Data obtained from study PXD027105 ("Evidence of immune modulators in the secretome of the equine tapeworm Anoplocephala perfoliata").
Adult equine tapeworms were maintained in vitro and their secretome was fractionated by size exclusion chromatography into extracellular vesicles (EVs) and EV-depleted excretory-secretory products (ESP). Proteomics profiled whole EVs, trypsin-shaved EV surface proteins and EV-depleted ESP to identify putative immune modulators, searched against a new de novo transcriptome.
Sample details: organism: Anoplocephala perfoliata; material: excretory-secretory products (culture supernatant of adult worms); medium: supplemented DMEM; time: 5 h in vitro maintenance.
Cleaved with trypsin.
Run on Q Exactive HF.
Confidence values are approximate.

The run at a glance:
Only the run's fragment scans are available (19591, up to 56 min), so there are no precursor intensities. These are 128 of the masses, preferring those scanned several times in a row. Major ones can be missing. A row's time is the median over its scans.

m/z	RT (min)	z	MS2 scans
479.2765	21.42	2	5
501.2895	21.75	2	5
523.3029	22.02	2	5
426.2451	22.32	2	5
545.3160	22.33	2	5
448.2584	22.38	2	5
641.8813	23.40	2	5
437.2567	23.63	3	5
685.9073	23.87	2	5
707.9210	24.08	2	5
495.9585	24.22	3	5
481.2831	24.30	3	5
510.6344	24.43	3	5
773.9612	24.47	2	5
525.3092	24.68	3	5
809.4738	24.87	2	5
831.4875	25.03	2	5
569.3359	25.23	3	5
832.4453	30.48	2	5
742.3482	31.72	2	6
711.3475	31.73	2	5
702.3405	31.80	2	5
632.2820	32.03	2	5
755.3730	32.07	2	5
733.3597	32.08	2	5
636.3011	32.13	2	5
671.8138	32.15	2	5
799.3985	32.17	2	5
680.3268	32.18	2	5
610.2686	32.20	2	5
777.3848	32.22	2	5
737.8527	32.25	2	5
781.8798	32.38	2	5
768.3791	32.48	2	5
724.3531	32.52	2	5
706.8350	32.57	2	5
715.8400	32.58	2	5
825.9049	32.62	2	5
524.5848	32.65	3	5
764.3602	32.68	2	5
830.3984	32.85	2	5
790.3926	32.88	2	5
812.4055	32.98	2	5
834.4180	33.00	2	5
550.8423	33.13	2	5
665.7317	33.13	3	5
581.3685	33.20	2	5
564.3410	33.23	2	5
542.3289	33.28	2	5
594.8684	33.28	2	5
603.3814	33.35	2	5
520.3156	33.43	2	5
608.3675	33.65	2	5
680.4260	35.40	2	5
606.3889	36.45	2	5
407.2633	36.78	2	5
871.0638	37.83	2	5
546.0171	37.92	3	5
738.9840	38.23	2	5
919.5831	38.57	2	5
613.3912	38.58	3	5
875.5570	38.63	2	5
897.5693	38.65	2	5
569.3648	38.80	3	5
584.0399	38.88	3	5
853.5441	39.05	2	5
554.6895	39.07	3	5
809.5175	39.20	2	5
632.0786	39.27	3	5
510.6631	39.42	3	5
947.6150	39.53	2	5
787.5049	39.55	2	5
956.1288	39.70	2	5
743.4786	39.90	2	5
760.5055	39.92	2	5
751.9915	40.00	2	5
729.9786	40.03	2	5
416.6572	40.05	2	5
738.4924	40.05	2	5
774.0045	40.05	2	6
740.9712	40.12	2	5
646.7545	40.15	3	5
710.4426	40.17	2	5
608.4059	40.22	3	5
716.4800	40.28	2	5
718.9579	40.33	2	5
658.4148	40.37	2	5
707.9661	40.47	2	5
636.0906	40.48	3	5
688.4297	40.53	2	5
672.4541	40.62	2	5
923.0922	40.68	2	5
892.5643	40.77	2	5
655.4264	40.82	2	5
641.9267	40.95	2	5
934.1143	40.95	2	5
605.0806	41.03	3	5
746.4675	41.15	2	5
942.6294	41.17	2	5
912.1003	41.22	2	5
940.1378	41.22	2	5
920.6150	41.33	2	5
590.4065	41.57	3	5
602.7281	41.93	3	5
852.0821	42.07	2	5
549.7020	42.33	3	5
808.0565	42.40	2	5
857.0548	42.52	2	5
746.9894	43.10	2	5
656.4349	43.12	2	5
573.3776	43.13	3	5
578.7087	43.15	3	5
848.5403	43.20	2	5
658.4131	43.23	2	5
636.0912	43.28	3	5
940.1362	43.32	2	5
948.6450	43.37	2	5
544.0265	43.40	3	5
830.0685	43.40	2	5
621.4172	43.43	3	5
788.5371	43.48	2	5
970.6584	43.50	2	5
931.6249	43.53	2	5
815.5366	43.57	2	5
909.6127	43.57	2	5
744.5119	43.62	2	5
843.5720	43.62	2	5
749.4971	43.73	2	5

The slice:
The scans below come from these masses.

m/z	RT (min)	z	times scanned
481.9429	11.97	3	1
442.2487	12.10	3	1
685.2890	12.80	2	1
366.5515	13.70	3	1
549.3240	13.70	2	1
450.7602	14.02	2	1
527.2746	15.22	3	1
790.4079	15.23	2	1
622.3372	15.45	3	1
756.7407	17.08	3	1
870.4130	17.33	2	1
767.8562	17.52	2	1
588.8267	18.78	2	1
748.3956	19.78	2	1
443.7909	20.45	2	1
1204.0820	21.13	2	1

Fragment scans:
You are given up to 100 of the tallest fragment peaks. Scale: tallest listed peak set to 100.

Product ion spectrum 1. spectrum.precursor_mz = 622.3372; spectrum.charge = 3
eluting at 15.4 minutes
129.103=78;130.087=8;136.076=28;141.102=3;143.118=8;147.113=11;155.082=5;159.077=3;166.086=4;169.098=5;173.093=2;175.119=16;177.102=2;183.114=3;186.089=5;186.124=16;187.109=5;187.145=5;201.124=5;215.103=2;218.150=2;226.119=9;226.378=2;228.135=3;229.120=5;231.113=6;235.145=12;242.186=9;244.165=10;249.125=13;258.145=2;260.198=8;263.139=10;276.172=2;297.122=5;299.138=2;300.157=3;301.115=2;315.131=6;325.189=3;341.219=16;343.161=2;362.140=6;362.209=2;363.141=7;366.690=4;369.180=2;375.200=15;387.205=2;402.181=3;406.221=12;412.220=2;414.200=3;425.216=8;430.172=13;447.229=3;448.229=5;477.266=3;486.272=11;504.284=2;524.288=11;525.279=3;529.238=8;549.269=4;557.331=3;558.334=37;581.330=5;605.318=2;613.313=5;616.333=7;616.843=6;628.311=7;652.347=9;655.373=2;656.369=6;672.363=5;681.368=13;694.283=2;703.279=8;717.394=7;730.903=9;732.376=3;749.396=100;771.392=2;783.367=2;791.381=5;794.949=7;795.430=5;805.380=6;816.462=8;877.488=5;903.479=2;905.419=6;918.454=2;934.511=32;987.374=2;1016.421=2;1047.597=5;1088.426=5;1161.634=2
Likeliest peptide: EFKVEANIGKPQVSYR
Confidence in the match: confident
Explained peaks: 136.076 = immonium Y | 175.119 = y1 | 249.125 = a2 | 297.122 = internal EAN-H2O | 300.157 = internal VEA | 315.131 = internal EAN | 325.189 = internal PQV | 366.690 = y6-NH3^2 | 375.200 = y6^2 | 387.205 = b3-H2O | 412.220 = internal PQVS | 414.200 = internal VEAN | 425.216 = y3 | 486.272 = b4-H2O | 504.284 = b4 | 524.288 = y4 | 581.330 = y10^2 | 616.333 = parent-H2O^3 | 616.843 = y11^2 | 652.347 = y5 | 672.363 = y12-H2O^2 | 681.368 = y12^2 | 730.903 = y13^2 | 732.376 = y6-NH3 | 749.396 = y6 | 794.949 = y14^2 | 877.488 = y7 | 934.511 = y8 | 1047.597 = y9 | 1161.634 = y10

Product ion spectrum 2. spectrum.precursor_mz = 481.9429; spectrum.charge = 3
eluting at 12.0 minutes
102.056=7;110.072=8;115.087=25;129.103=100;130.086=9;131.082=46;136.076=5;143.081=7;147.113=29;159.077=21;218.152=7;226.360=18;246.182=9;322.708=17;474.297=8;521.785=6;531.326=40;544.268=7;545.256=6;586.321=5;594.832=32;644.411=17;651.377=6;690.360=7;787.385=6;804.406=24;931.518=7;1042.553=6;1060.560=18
Likeliest peptide: AAIKEGTELGKQAK
Confidence in the match: confident
Explained peaks: 102.056 = immonium E | 115.087 = a2 | 129.103 = y1-H2O | 130.086 = y1-NH3 | 131.082 = internal GT-CO | 143.081 = b2 | 147.113 = y1 | 159.077 = internal GT | 218.152 = y2 | 322.708 = y6^2 | 474.297 = y4 | 521.785 = y10-H2O^2 | 531.326 = y5 | 586.321 = y11-NH3^2 | 594.832 = y11^2 | 644.411 = y6 | 651.377 = y12^2 | 931.518 = y9 | 1042.553 = y10-H2O | 1060.560 = y10

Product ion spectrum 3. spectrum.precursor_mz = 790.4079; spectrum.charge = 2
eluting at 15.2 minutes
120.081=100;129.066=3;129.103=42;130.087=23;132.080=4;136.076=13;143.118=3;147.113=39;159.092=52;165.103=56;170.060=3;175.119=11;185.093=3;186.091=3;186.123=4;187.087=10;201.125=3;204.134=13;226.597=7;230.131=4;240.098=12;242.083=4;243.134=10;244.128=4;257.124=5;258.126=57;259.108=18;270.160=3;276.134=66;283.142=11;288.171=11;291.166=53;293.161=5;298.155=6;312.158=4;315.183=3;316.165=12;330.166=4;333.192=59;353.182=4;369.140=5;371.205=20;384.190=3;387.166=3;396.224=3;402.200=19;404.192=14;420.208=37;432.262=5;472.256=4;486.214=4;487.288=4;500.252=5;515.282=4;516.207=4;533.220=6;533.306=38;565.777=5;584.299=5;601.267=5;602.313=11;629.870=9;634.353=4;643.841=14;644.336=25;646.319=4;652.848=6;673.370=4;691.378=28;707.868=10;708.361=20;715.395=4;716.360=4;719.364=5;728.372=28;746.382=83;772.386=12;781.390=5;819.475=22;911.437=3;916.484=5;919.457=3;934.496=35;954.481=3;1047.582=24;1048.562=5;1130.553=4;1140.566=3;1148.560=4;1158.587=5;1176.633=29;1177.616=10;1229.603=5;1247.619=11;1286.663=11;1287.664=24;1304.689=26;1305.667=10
Likeliest peptide: FQQEIDKGTTVWK
Confidence in the match: confident
Explained peaks: 120.081 = immonium F | 129.103 = y1-H2O | 130.087 = y1-NH3 | 147.113 = y1 | 159.092 = immonium W | 186.123 = internal KG | 201.125 = internal TV | 243.134 = internal EI | 244.128 = internal DK | 257.124 = internal QQ | 258.126 = b2-H2O | 259.108 = b2-NH3 | 276.134 = b2 | 315.183 = y2-H2O | 316.165 = y2-NH3 | 333.192 = y2 | 387.166 = b3-NH3 | 402.200 = internal DKGT | 404.192 = b3 | 432.262 = y3 | 515.282 = y9-H2O^2 | 516.207 = b4-NH3 | 533.306 = y4 | 565.777 = b10-H2O^2 | 634.353 = y5 | 643.841 = y11-H2O^2 | 644.336 = y11-NH3^2 | 646.319 = b5 | 652.848 = y11^2 | 673.370 = y6-H2O | 691.378 = y6 | 707.868 = y12-H2O^2 | 708.361 = b12-H2O^2 | 781.390 = parent-H2O^2 | 819.475 = y7 | 916.484 = y8-H2O | 934.496 = y8 | 1047.582 = y9 | 1130.553 = b10-H2O | 1148.560 = b10 | 1176.633 = y10 | 1229.603 = b11-H2O | 1247.619 = b11 | 1286.663 = y11-H2O | 1287.664 = y11-NH3 | 1304.689 = y11

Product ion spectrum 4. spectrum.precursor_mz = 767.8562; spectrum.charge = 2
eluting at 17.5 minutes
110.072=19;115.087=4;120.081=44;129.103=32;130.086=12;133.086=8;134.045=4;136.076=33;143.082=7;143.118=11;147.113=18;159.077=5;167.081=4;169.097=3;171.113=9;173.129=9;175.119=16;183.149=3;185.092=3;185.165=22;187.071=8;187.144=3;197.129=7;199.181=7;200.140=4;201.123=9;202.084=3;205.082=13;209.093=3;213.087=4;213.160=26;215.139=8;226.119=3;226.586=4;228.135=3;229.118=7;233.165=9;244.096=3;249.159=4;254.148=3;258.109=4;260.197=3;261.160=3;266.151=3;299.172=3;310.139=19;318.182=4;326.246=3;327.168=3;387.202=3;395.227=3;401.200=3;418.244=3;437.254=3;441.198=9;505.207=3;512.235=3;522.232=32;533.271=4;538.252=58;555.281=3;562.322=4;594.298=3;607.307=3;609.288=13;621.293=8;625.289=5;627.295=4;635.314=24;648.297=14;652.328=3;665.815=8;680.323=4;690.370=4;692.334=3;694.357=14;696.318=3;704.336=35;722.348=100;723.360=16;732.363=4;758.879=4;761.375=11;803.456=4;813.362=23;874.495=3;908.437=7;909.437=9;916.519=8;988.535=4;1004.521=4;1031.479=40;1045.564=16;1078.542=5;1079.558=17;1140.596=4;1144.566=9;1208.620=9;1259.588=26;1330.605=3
Likeliest peptide: RSYDISPPDLDAAD
Confidence in the match: confident
Explained peaks: 134.045 = y1 | 136.076 = immonium Y | 187.071 = y2-H2O | 205.082 = y2 | 258.109 = y3-H2O | 310.139 = internal PPD | 395.227 = internal ISPP | 401.200 = b7-H2O^2 | 441.198 = internal PDLD | 505.207 = b4-NH3 | 512.235 = internal PDLDA | 522.232 = b4 | 538.252 = internal PPDLD | 609.288 = internal PPDLDA | 621.293 = b11-H2O^2 | 635.314 = b5 | 665.815 = b12^2 | 692.334 = b13-H2O^2 | 704.336 = b6-H2O | 722.348 = b6 | 813.362 = y8 | 1031.479 = b9 | 1144.566 = b10 | 1259.588 = b11

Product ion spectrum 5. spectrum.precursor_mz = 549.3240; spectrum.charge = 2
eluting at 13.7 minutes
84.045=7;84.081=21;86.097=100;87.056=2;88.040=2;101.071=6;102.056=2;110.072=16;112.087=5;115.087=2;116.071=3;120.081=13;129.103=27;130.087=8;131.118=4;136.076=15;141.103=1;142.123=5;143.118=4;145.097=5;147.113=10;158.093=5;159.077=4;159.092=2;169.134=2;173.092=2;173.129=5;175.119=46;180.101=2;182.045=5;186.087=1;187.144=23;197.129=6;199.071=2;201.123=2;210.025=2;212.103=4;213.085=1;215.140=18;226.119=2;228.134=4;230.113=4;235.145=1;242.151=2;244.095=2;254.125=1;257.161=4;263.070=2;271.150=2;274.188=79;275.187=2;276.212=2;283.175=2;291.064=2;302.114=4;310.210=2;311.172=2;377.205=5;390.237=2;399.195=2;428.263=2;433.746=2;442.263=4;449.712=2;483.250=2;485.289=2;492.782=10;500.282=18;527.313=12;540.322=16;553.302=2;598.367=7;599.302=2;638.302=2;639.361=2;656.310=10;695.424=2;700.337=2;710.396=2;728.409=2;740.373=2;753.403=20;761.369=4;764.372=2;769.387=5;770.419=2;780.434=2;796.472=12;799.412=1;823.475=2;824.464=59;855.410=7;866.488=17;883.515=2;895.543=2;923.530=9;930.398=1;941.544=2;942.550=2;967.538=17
Likeliest peptide: ITINRPEVR
Confidence in the match: confident
Explained peaks: 84.045 = immonium E-H2O | 86.097 = immonium L/I | 87.056 = immonium N | 102.056 = immonium E | 112.087 = immonium R-NH3 | 158.093 = y1-NH3 | 175.119 = y1 | 187.144 = a2 | 197.129 = b2-H2O | 215.140 = b2 | 228.134 = internal IN | 257.161 = y2-NH3 | 271.150 = internal NR | 274.188 = y2 | 310.210 = b3-H2O | 377.205 = y6-NH3^2 | 433.746 = y7-NH3^2 | 442.263 = b4 | 483.250 = y4-NH3 | 492.782 = y8^2 | 500.282 = y4 | 540.322 = parent-H2O^2 | 598.367 = b5 | 639.361 = y5-NH3 | 695.424 = b6 | 753.403 = y6-NH3 | 770.419 = y6 | 796.472 = a7 | 824.464 = b7 | 866.488 = y7-NH3 | 883.515 = y7 | 923.530 = b8 | 967.538 = y8-NH3

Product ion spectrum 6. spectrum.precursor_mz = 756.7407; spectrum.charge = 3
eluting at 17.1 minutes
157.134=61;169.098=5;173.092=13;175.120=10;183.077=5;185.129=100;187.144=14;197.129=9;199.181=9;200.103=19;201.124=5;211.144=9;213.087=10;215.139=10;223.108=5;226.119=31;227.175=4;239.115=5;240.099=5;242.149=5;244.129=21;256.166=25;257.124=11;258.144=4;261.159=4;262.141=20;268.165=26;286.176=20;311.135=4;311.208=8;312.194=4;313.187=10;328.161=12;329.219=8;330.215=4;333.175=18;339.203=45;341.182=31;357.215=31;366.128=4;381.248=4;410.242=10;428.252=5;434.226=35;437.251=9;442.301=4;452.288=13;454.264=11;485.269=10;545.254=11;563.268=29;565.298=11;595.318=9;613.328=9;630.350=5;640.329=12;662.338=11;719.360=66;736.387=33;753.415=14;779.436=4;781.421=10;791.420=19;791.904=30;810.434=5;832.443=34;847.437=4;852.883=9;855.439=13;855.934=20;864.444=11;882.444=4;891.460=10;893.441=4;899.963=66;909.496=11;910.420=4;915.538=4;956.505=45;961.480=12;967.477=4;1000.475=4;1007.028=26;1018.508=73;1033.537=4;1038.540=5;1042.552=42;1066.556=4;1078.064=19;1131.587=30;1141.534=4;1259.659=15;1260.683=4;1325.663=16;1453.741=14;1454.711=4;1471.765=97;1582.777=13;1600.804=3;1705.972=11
Likeliest peptide: LAATIAQQPDKIGELGVETADK
Confidence in the match: confident
Explained peaks: 157.134 = a2 | 173.092 = internal AT | 185.129 = b2 | 187.144 = internal TI-CO | 197.129 = internal TI-H2O | 200.103 = internal AQ | 213.087 = internal PD | 215.139 = internal TI | 226.119 = internal QP | 244.129 = y2-H2O | 256.166 = b3 | 257.124 = internal QQ | 262.141 = y2 | 268.165 = internal ATI-H2O | 286.176 = internal ATI | 313.187 = internal IAQ | 328.161 = internal AQQ | 329.219 = a4 | 333.175 = y3 | 339.203 = b4-H2O | 341.182 = internal PDK | 357.215 = b4 | 428.252 = internal KIGE | 434.226 = y4 | 452.288 = b5-H2O | 454.264 = internal PDKI | 545.254 = y5-H2O | 563.268 = y5 | 630.350 = y12^2 | 640.329 = internal PDKIGE | 662.338 = y6 | 719.360 = y7 | 736.387 = y14^2 | 779.436 = b8-H2O | 791.420 = y15-H2O^2 | 791.904 = y15-NH3^2 | 832.443 = y8 | 855.439 = y16-H2O^2 | 855.934 = y16-NH3^2 | 864.444 = y16^2 | 891.460 = y17-NH3^2 | 899.963 = y17^2 | 909.496 = b18-NH3^2 | 956.505 = y18^2 | 961.480 = y9 | 1007.028 = y19^2 | 1018.508 = y10 | 1033.537 = y20-H2O^2 | 1042.552 = y20^2 | 1078.064 = y21^2 | 1131.587 = y11 | 1453.741 = y14-H2O | 1471.765 = y14

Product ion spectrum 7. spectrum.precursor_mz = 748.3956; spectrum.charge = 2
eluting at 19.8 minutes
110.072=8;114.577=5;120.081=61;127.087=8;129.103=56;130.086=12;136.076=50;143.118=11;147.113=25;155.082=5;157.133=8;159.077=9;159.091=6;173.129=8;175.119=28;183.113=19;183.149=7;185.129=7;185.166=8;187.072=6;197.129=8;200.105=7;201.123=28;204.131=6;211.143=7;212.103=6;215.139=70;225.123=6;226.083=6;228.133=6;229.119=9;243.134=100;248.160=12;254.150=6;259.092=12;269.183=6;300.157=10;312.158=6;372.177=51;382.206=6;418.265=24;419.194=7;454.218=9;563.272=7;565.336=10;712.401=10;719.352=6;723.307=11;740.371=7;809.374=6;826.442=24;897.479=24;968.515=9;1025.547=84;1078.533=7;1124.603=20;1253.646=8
Likeliest peptide: IEEVGAANFFGITK
Confidence in the match: confident
Explained peaks: 120.081 = immonium F | 129.103 = y1-H2O | 130.086 = y1-NH3 | 147.113 = y1 | 200.105 = internal GAA | 201.123 = internal EV-CO | 215.139 = a2 | 225.123 = b2-H2O | 228.133 = internal VGA | 229.119 = internal EV | 243.134 = b2 | 248.160 = y2 | 259.092 = internal EE | 372.177 = b3 | 418.265 = y4 | 565.336 = y5 | 712.401 = y6 | 826.442 = y7 | 897.479 = y8 | 968.515 = y9 | 1025.547 = y10 | 1078.533 = b10 | 1124.603 = y11 | 1253.646 = y12

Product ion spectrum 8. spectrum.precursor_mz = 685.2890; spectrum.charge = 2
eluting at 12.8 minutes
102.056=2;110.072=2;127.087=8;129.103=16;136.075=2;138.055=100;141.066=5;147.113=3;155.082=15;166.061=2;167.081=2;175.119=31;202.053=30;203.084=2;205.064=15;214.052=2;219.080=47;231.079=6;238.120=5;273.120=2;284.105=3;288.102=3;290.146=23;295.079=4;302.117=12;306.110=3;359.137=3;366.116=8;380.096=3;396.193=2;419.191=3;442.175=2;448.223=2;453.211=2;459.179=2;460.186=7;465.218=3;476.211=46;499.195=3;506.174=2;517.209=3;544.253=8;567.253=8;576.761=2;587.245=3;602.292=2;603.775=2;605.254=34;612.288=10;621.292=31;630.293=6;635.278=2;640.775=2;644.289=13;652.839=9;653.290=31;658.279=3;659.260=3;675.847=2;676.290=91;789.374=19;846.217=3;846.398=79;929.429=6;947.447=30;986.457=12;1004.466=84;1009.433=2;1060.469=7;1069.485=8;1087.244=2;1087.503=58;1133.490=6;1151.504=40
Likeliest peptide: AM[Oxidation]M[Oxidation]GTGIAEGEDR
Confidence in the match: confident
Explained peaks: 102.056 = immonium E | 155.082 = b2-CH4SO | 175.119 = y1 | 205.064 = internal M[Oxidation]G | 219.080 = b2 | 273.120 = y2-NH3 | 288.102 = internal M[Oxidation]GT-H2O | 290.146 = y2 | 295.079 = internal M[Oxidation]M[Oxidation] | 302.117 = b3-CH4SO | 306.110 = internal M[Oxidation]GT | 359.137 = b4-CH4SO | 366.116 = b3 | 419.191 = y3 | 459.179 = y4-NH3 | 460.186 = b5-CH4SO | 465.218 = y9-H2O^2 | 476.211 = y4 | 506.174 = b5-H2O | 517.209 = b6-CH4SO | 567.253 = y11-H2O^2 | 587.245 = y5-H2O | 605.254 = y5 | 630.293 = b7-CH4SO | 653.290 = parent-CH4SO^2 | 658.279 = y6-H2O | 659.260 = y6-NH3 | 676.290 = y6 | 789.374 = y7 | 846.398 = y8 | 929.429 = y9-H2O | 947.447 = y9 | 986.457 = y10-H2O | 1004.466 = y10 | 1087.503 = y11-CH4SO | 1133.490 = y11-H2O | 1151.504 = y11

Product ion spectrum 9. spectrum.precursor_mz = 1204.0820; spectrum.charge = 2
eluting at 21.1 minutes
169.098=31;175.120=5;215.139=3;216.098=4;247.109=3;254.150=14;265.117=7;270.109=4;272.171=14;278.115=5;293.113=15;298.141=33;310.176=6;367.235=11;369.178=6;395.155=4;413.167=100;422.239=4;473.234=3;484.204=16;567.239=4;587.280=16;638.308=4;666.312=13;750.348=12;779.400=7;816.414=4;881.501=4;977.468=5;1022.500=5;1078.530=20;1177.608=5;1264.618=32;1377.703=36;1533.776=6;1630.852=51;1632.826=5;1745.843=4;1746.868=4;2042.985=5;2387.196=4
Likeliest peptide: EYAPAEDPGVISVTNIYNYYK selected as M+1
Confidence in the match: confident
Explained peaks: 169.098 = internal AP | 216.098 = internal TN | 254.150 = internal PGV | 265.117 = a2 | 270.109 = internal DPG | 278.115 = internal YN | 293.113 = b2 | 298.141 = internal PAE | 310.176 = y2 | 367.235 = internal PGVI | 369.178 = internal APAE | 413.167 = internal PAED | 473.234 = y3 | 567.239 = internal PAEDPG | 587.280 = y4 | 750.348 = y5 | 977.468 = y7 | 1078.530 = y8 | 1177.608 = y9 | 1264.618 = y10 | 1377.703 = y11 | 1533.776 = y13 | 1630.852 = y14 | 1745.843 = y15 | 2042.985 = y18

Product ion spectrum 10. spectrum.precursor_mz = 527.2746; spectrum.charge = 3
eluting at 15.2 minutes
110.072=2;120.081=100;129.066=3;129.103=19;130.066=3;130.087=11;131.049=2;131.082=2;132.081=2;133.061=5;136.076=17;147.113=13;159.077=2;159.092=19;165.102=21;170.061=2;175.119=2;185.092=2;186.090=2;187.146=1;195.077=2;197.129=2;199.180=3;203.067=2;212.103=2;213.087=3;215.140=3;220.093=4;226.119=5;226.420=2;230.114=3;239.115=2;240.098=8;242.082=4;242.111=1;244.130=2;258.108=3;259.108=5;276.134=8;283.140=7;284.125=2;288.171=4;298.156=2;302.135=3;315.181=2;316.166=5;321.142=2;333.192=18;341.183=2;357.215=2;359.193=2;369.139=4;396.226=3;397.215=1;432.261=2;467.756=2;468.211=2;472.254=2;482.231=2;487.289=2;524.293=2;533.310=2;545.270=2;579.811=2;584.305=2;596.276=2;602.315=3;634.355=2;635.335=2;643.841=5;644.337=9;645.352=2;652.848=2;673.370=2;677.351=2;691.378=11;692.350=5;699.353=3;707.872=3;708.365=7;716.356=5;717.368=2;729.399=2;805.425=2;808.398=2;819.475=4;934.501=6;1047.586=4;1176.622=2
Same neutral mass as scan 3, at another charge and at about the same time. Recurring here: that scan's y4, y5, y6, y7, y8, y9, y10 and y11^2.
Likeliest peptide: FQQEIDKGTTVWK
Confidence in the match: confident
Explained peaks: 120.081 = immonium F | 129.103 = y1-H2O | 130.087 = y1-NH3 | 131.082 = internal GT-CO | 147.113 = y1 | 159.077 = internal GT | 159.092 = immonium W | 230.114 = internal QE-CO | 240.098 = internal QE-H2O | 244.130 = internal DK | 258.108 = internal QE | 259.108 = b2-NH3 | 276.134 = b2 | 315.181 = y2-H2O | 316.166 = y2-NH3 | 333.192 = y2 | 357.215 = internal IDK | 359.193 = internal GTTV | 432.261 = y3 | 467.756 = y8^2 | 524.293 = y9^2 | 533.310 = y4 | 579.811 = y10-H2O^2 | 634.355 = y5 | 643.841 = y11-H2O^2 | 644.337 = y11-NH3^2 | 652.848 = y11^2 | 673.370 = y6-H2O | 691.378 = y6 | 707.872 = y12-H2O^2 | 819.475 = y7 | 934.501 = y8 | 1047.586 = y9 | 1176.622 = y10

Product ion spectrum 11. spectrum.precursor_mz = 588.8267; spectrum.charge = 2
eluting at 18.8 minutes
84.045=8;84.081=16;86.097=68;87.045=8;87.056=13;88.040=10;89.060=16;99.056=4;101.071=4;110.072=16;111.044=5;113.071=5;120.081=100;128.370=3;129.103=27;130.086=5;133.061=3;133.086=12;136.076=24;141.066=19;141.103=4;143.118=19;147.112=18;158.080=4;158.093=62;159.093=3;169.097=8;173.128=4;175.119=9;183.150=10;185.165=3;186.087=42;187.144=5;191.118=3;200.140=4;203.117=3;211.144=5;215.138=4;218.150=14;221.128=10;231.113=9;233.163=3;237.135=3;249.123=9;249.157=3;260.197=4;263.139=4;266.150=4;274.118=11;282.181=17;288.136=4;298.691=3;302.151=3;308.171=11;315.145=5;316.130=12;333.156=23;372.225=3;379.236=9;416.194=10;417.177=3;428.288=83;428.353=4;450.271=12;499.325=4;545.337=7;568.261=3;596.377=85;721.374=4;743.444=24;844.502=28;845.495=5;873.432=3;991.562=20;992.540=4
Likeliest peptide: NAFTFPAPLAK
Confidence in the match: probable
Explained peaks: 84.081 = immonium K-NH3 | 86.097 = immonium L/I | 87.056 = a1 | 120.081 = immonium F | 129.103 = y1-H2O | 130.086 = y1-NH3 | 141.103 = internal PA-CO | 147.112 = y1 | 158.093 = a2 | 169.097 = internal PA | 183.150 = internal PL-CO | 186.087 = b2 | 200.140 = y2-H2O | 211.144 = internal PL | 218.150 = y2 | 221.128 = internal FT-CO | 231.113 = internal FT-H2O | 249.123 = internal FT | 266.150 = internal PAP | 282.181 = internal APL | 298.691 = y6^2 | 315.145 = b3-H2O | 316.130 = b3-NH3 | 333.156 = b3 | 372.225 = y7^2 | 379.236 = internal PAPL | 416.194 = b4-H2O | 417.177 = b4-NH3 | 428.288 = y4 | 450.271 = internal PAPLA | 499.325 = y5 | 596.377 = y6 | 743.444 = y7 | 844.502 = y8 | 991.562 = y9

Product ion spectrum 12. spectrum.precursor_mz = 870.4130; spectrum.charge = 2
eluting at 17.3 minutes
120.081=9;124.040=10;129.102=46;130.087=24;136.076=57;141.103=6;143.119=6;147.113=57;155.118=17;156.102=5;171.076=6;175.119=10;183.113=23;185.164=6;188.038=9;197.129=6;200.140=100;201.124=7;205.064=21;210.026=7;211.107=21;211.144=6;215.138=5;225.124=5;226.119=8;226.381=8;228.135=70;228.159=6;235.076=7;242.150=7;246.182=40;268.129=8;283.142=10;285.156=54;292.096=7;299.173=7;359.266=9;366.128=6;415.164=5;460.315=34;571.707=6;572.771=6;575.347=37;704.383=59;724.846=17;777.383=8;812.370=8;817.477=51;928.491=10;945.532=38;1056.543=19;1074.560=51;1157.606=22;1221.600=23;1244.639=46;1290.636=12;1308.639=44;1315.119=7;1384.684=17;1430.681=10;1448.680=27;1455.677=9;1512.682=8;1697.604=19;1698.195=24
Likeliest peptide: NLGM[Oxidation]SM[Oxidation]EQIEDTLVK
Confidence in the match: confident
Explained peaks: 129.102 = y1-H2O | 130.087 = y1-NH3 | 147.113 = y1 | 197.129 = internal TL-H2O | 200.140 = a2 | 205.064 = internal GM[Oxidation] | 211.107 = b2-NH3 | 215.138 = internal TL | 228.135 = b2 | 235.076 = internal M[Oxidation]S | 242.150 = internal QI | 246.182 = y2 | 268.129 = b3-NH3 | 285.156 = b3 | 292.096 = internal GM[Oxidation]S | 359.266 = y3 | 415.164 = b4-NH3 | 460.315 = y4 | 575.347 = y5 | 704.383 = y6 | 817.477 = y7 | 928.491 = y8-NH3 | 945.532 = y8 | 1074.560 = y9 | 1157.606 = y10-CH4SO | 1221.600 = y10 | 1244.639 = y11-CH4SO | 1290.636 = y11-H2O | 1308.639 = y11 | 1455.677 = y12 | 1512.682 = y13

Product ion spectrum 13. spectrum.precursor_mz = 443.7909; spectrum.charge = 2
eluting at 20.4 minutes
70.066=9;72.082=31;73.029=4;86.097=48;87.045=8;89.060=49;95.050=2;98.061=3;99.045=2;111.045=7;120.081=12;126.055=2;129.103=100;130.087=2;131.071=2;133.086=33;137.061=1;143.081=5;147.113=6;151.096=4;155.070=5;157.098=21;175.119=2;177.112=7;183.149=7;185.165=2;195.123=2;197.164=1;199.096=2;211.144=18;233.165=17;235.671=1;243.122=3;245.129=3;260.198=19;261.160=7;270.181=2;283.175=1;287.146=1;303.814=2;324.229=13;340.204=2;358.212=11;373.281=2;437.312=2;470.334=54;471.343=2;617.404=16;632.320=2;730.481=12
Likeliest peptide: GVLFPLLK
Confidence in the match: probable
Explained peaks: 70.066 = immonium P | 72.082 = immonium V | 86.097 = immonium L/I | 120.081 = immonium F | 129.103 = a2 | 130.087 = y1-NH3 | 147.113 = y1 | 157.098 = b2 | 183.149 = internal PL-CO | 211.144 = internal PL | 233.165 = internal LF-CO | 235.671 = y4^2 | 245.129 = internal FP | 260.198 = y2 | 261.160 = internal LF | 270.181 = b3 | 324.229 = internal PLL | 358.212 = internal LFP | 373.281 = y3 | 470.334 = y4 | 617.404 = y5 | 730.481 = y6

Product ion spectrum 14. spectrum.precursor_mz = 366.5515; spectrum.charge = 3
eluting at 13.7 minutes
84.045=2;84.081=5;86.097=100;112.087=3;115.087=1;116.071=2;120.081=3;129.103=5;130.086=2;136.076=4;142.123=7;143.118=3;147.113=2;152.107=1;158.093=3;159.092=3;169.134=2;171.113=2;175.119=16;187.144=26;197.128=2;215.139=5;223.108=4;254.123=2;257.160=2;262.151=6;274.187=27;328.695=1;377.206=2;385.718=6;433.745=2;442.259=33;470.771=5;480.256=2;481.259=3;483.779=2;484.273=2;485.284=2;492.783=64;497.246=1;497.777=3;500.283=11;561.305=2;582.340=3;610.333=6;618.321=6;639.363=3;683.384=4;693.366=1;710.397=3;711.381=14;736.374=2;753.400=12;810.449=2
The same neutral mass as scan 5, in a different charge state and at about the same time. Shared peaks include that scan's b2, y1, y2, y4 and y8^2.
Likeliest peptide: ITINRPEVR
Confidence in the match: confident
Explained peaks: 84.045 = immonium E-H2O | 86.097 = immonium L/I | 112.087 = immonium R-NH3 | 158.093 = y1-NH3 | 175.119 = y1 | 187.144 = a2 | 197.128 = b2-H2O | 215.139 = b2 | 257.160 = y2-NH3 | 274.187 = y2 | 328.695 = y5^2 | 377.206 = y6-NH3^2 | 385.718 = y6^2 | 433.745 = y7-NH3^2 | 483.779 = y8-H2O^2 | 484.273 = y8-NH3^2 | 485.284 = internal TINR | 492.783 = y8^2 | 497.246 = internal NRPE | 500.283 = y4 | 639.363 = y5-NH3 | 753.400 = y6-NH3

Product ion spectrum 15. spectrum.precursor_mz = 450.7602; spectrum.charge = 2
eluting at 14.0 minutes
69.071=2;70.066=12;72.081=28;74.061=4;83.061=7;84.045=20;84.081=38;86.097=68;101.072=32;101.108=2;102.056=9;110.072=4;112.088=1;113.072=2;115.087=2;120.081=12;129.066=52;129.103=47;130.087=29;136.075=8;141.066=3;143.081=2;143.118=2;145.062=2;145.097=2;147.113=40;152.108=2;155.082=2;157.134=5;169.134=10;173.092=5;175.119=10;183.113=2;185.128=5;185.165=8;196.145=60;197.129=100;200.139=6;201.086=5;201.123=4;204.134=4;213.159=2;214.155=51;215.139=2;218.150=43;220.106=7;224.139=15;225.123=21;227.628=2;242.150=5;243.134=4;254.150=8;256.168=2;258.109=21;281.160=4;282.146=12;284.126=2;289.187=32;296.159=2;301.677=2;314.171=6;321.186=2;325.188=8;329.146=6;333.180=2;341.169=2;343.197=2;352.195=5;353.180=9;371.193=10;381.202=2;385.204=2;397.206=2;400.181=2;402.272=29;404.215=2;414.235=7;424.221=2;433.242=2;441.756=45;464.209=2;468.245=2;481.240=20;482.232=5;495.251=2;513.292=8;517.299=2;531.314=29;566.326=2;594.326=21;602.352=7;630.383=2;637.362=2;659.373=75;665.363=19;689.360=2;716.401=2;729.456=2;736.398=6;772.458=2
Likeliest peptide: QIGAELAAK
Confidence in the match: confident
Explained peaks: 84.045 = immonium E-H2O | 84.081 = immonium K-NH3 | 86.097 = immonium L/I | 101.072 = a1 | 101.108 = immonium K | 102.056 = immonium E | 115.087 = internal AA-CO | 129.066 = internal GA | 129.103 = y1-H2O | 130.087 = y1-NH3 | 143.081 = internal AA | 147.113 = y1 | 157.134 = internal LA-CO | 173.092 = internal AE-CO | 185.128 = internal LA | 200.139 = y2-H2O | 201.086 = internal AE | 201.123 = y2-NH3 | 214.155 = a2 | 215.139 = internal EL-CO | 218.150 = y2 | 224.139 = b2-H2O | 225.123 = b2-NH3 | 242.150 = b2 | 243.134 = internal EL | 256.168 = internal LAA | 258.109 = internal GAE | 281.160 = b3-H2O | 282.146 = b3-NH3 | 289.187 = y3 | 296.159 = internal AEL-H2O | 301.677 = y6^2 | 314.171 = internal AEL | 321.186 = y7-H2O^2 | 352.195 = b4-H2O | 353.180 = b4-NH3 | 371.193 = internal IGAE | 402.272 = y4 | 441.756 = parent-H2O^2 | 481.240 = b5-H2O | 531.314 = y5 | 594.326 = b6-H2O | 602.352 = y6 | 659.373 = y7 | 665.363 = b7-H2O | 736.398 = b8-H2O | 772.458 = y8

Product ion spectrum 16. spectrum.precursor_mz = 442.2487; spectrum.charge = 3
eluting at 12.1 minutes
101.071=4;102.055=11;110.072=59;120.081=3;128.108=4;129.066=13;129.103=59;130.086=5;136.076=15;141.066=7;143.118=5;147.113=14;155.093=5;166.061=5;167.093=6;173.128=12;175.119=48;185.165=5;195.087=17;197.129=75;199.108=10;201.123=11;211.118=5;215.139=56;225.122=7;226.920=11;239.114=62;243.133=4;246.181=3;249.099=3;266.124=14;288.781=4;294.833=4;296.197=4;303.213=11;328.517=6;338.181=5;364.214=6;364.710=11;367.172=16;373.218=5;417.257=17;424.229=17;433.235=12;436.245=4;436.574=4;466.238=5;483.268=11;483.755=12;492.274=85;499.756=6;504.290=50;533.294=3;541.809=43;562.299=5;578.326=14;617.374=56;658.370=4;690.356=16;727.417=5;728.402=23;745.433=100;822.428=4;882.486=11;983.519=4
Likeliest peptide: ELVTHQLSNKR
Confidence in the match: confident
Explained peaks: 101.071 = immonium Q | 102.055 = a1 | 110.072 = immonium H | 173.128 = internal VT-CO | 175.119 = y1 | 201.123 = internal VT | 211.118 = internal TH-CO | 215.139 = a2 | 225.122 = b2-H2O | 239.114 = internal TH | 243.133 = b2 | 266.124 = internal HQ | 303.213 = y2 | 328.517 = y8^3 | 338.181 = internal VTH | 364.214 = y6-H2O^2 | 364.710 = y6-NH3^2 | 367.172 = internal THQ | 373.218 = y6^2 | 417.257 = y3 | 433.235 = y7-NH3^2 | 436.245 = parent-H2O^3 | 436.574 = parent-NH3^3 | 466.238 = internal VTHQ | 483.268 = y8-H2O^2 | 483.755 = y8-NH3^2 | 492.274 = y8^2 | 504.290 = y4 | 533.294 = y9-NH3^2 | 541.809 = y9^2 | 562.299 = b5-H2O | 617.374 = y5 | 690.356 = b6-H2O | 727.417 = y6-H2O | 728.402 = y6-NH3 | 745.433 = y6 | 882.486 = y7

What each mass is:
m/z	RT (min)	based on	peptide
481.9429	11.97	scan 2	AAIKEGTELGKQAK
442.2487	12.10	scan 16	ELVTHQLSNKR
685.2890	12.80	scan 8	AM[Oxidation]M[Oxidation]GTGIAEGEDR
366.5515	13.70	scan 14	ITINRPEVR
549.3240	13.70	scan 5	ITINRPEVR
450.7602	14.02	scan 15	QIGAELAAK
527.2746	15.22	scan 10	FQQEIDKGTTVWK
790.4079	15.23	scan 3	FQQEIDKGTTVWK
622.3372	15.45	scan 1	EFKVEANIGKPQVSYR
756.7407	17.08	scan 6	LAATIAQQPDKIGELGVETADK
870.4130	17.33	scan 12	NLGM[Oxidation]SM[Oxidation]EQIEDTLVK
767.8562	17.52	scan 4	RSYDISPPDLDAAD
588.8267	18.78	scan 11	NAFTFPAPLAK
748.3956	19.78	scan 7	IEEVGAANFFGITK
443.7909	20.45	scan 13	GVLFPLLK
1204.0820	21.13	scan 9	EYAPAEDPGVISVTNIYNYYK selected as M+1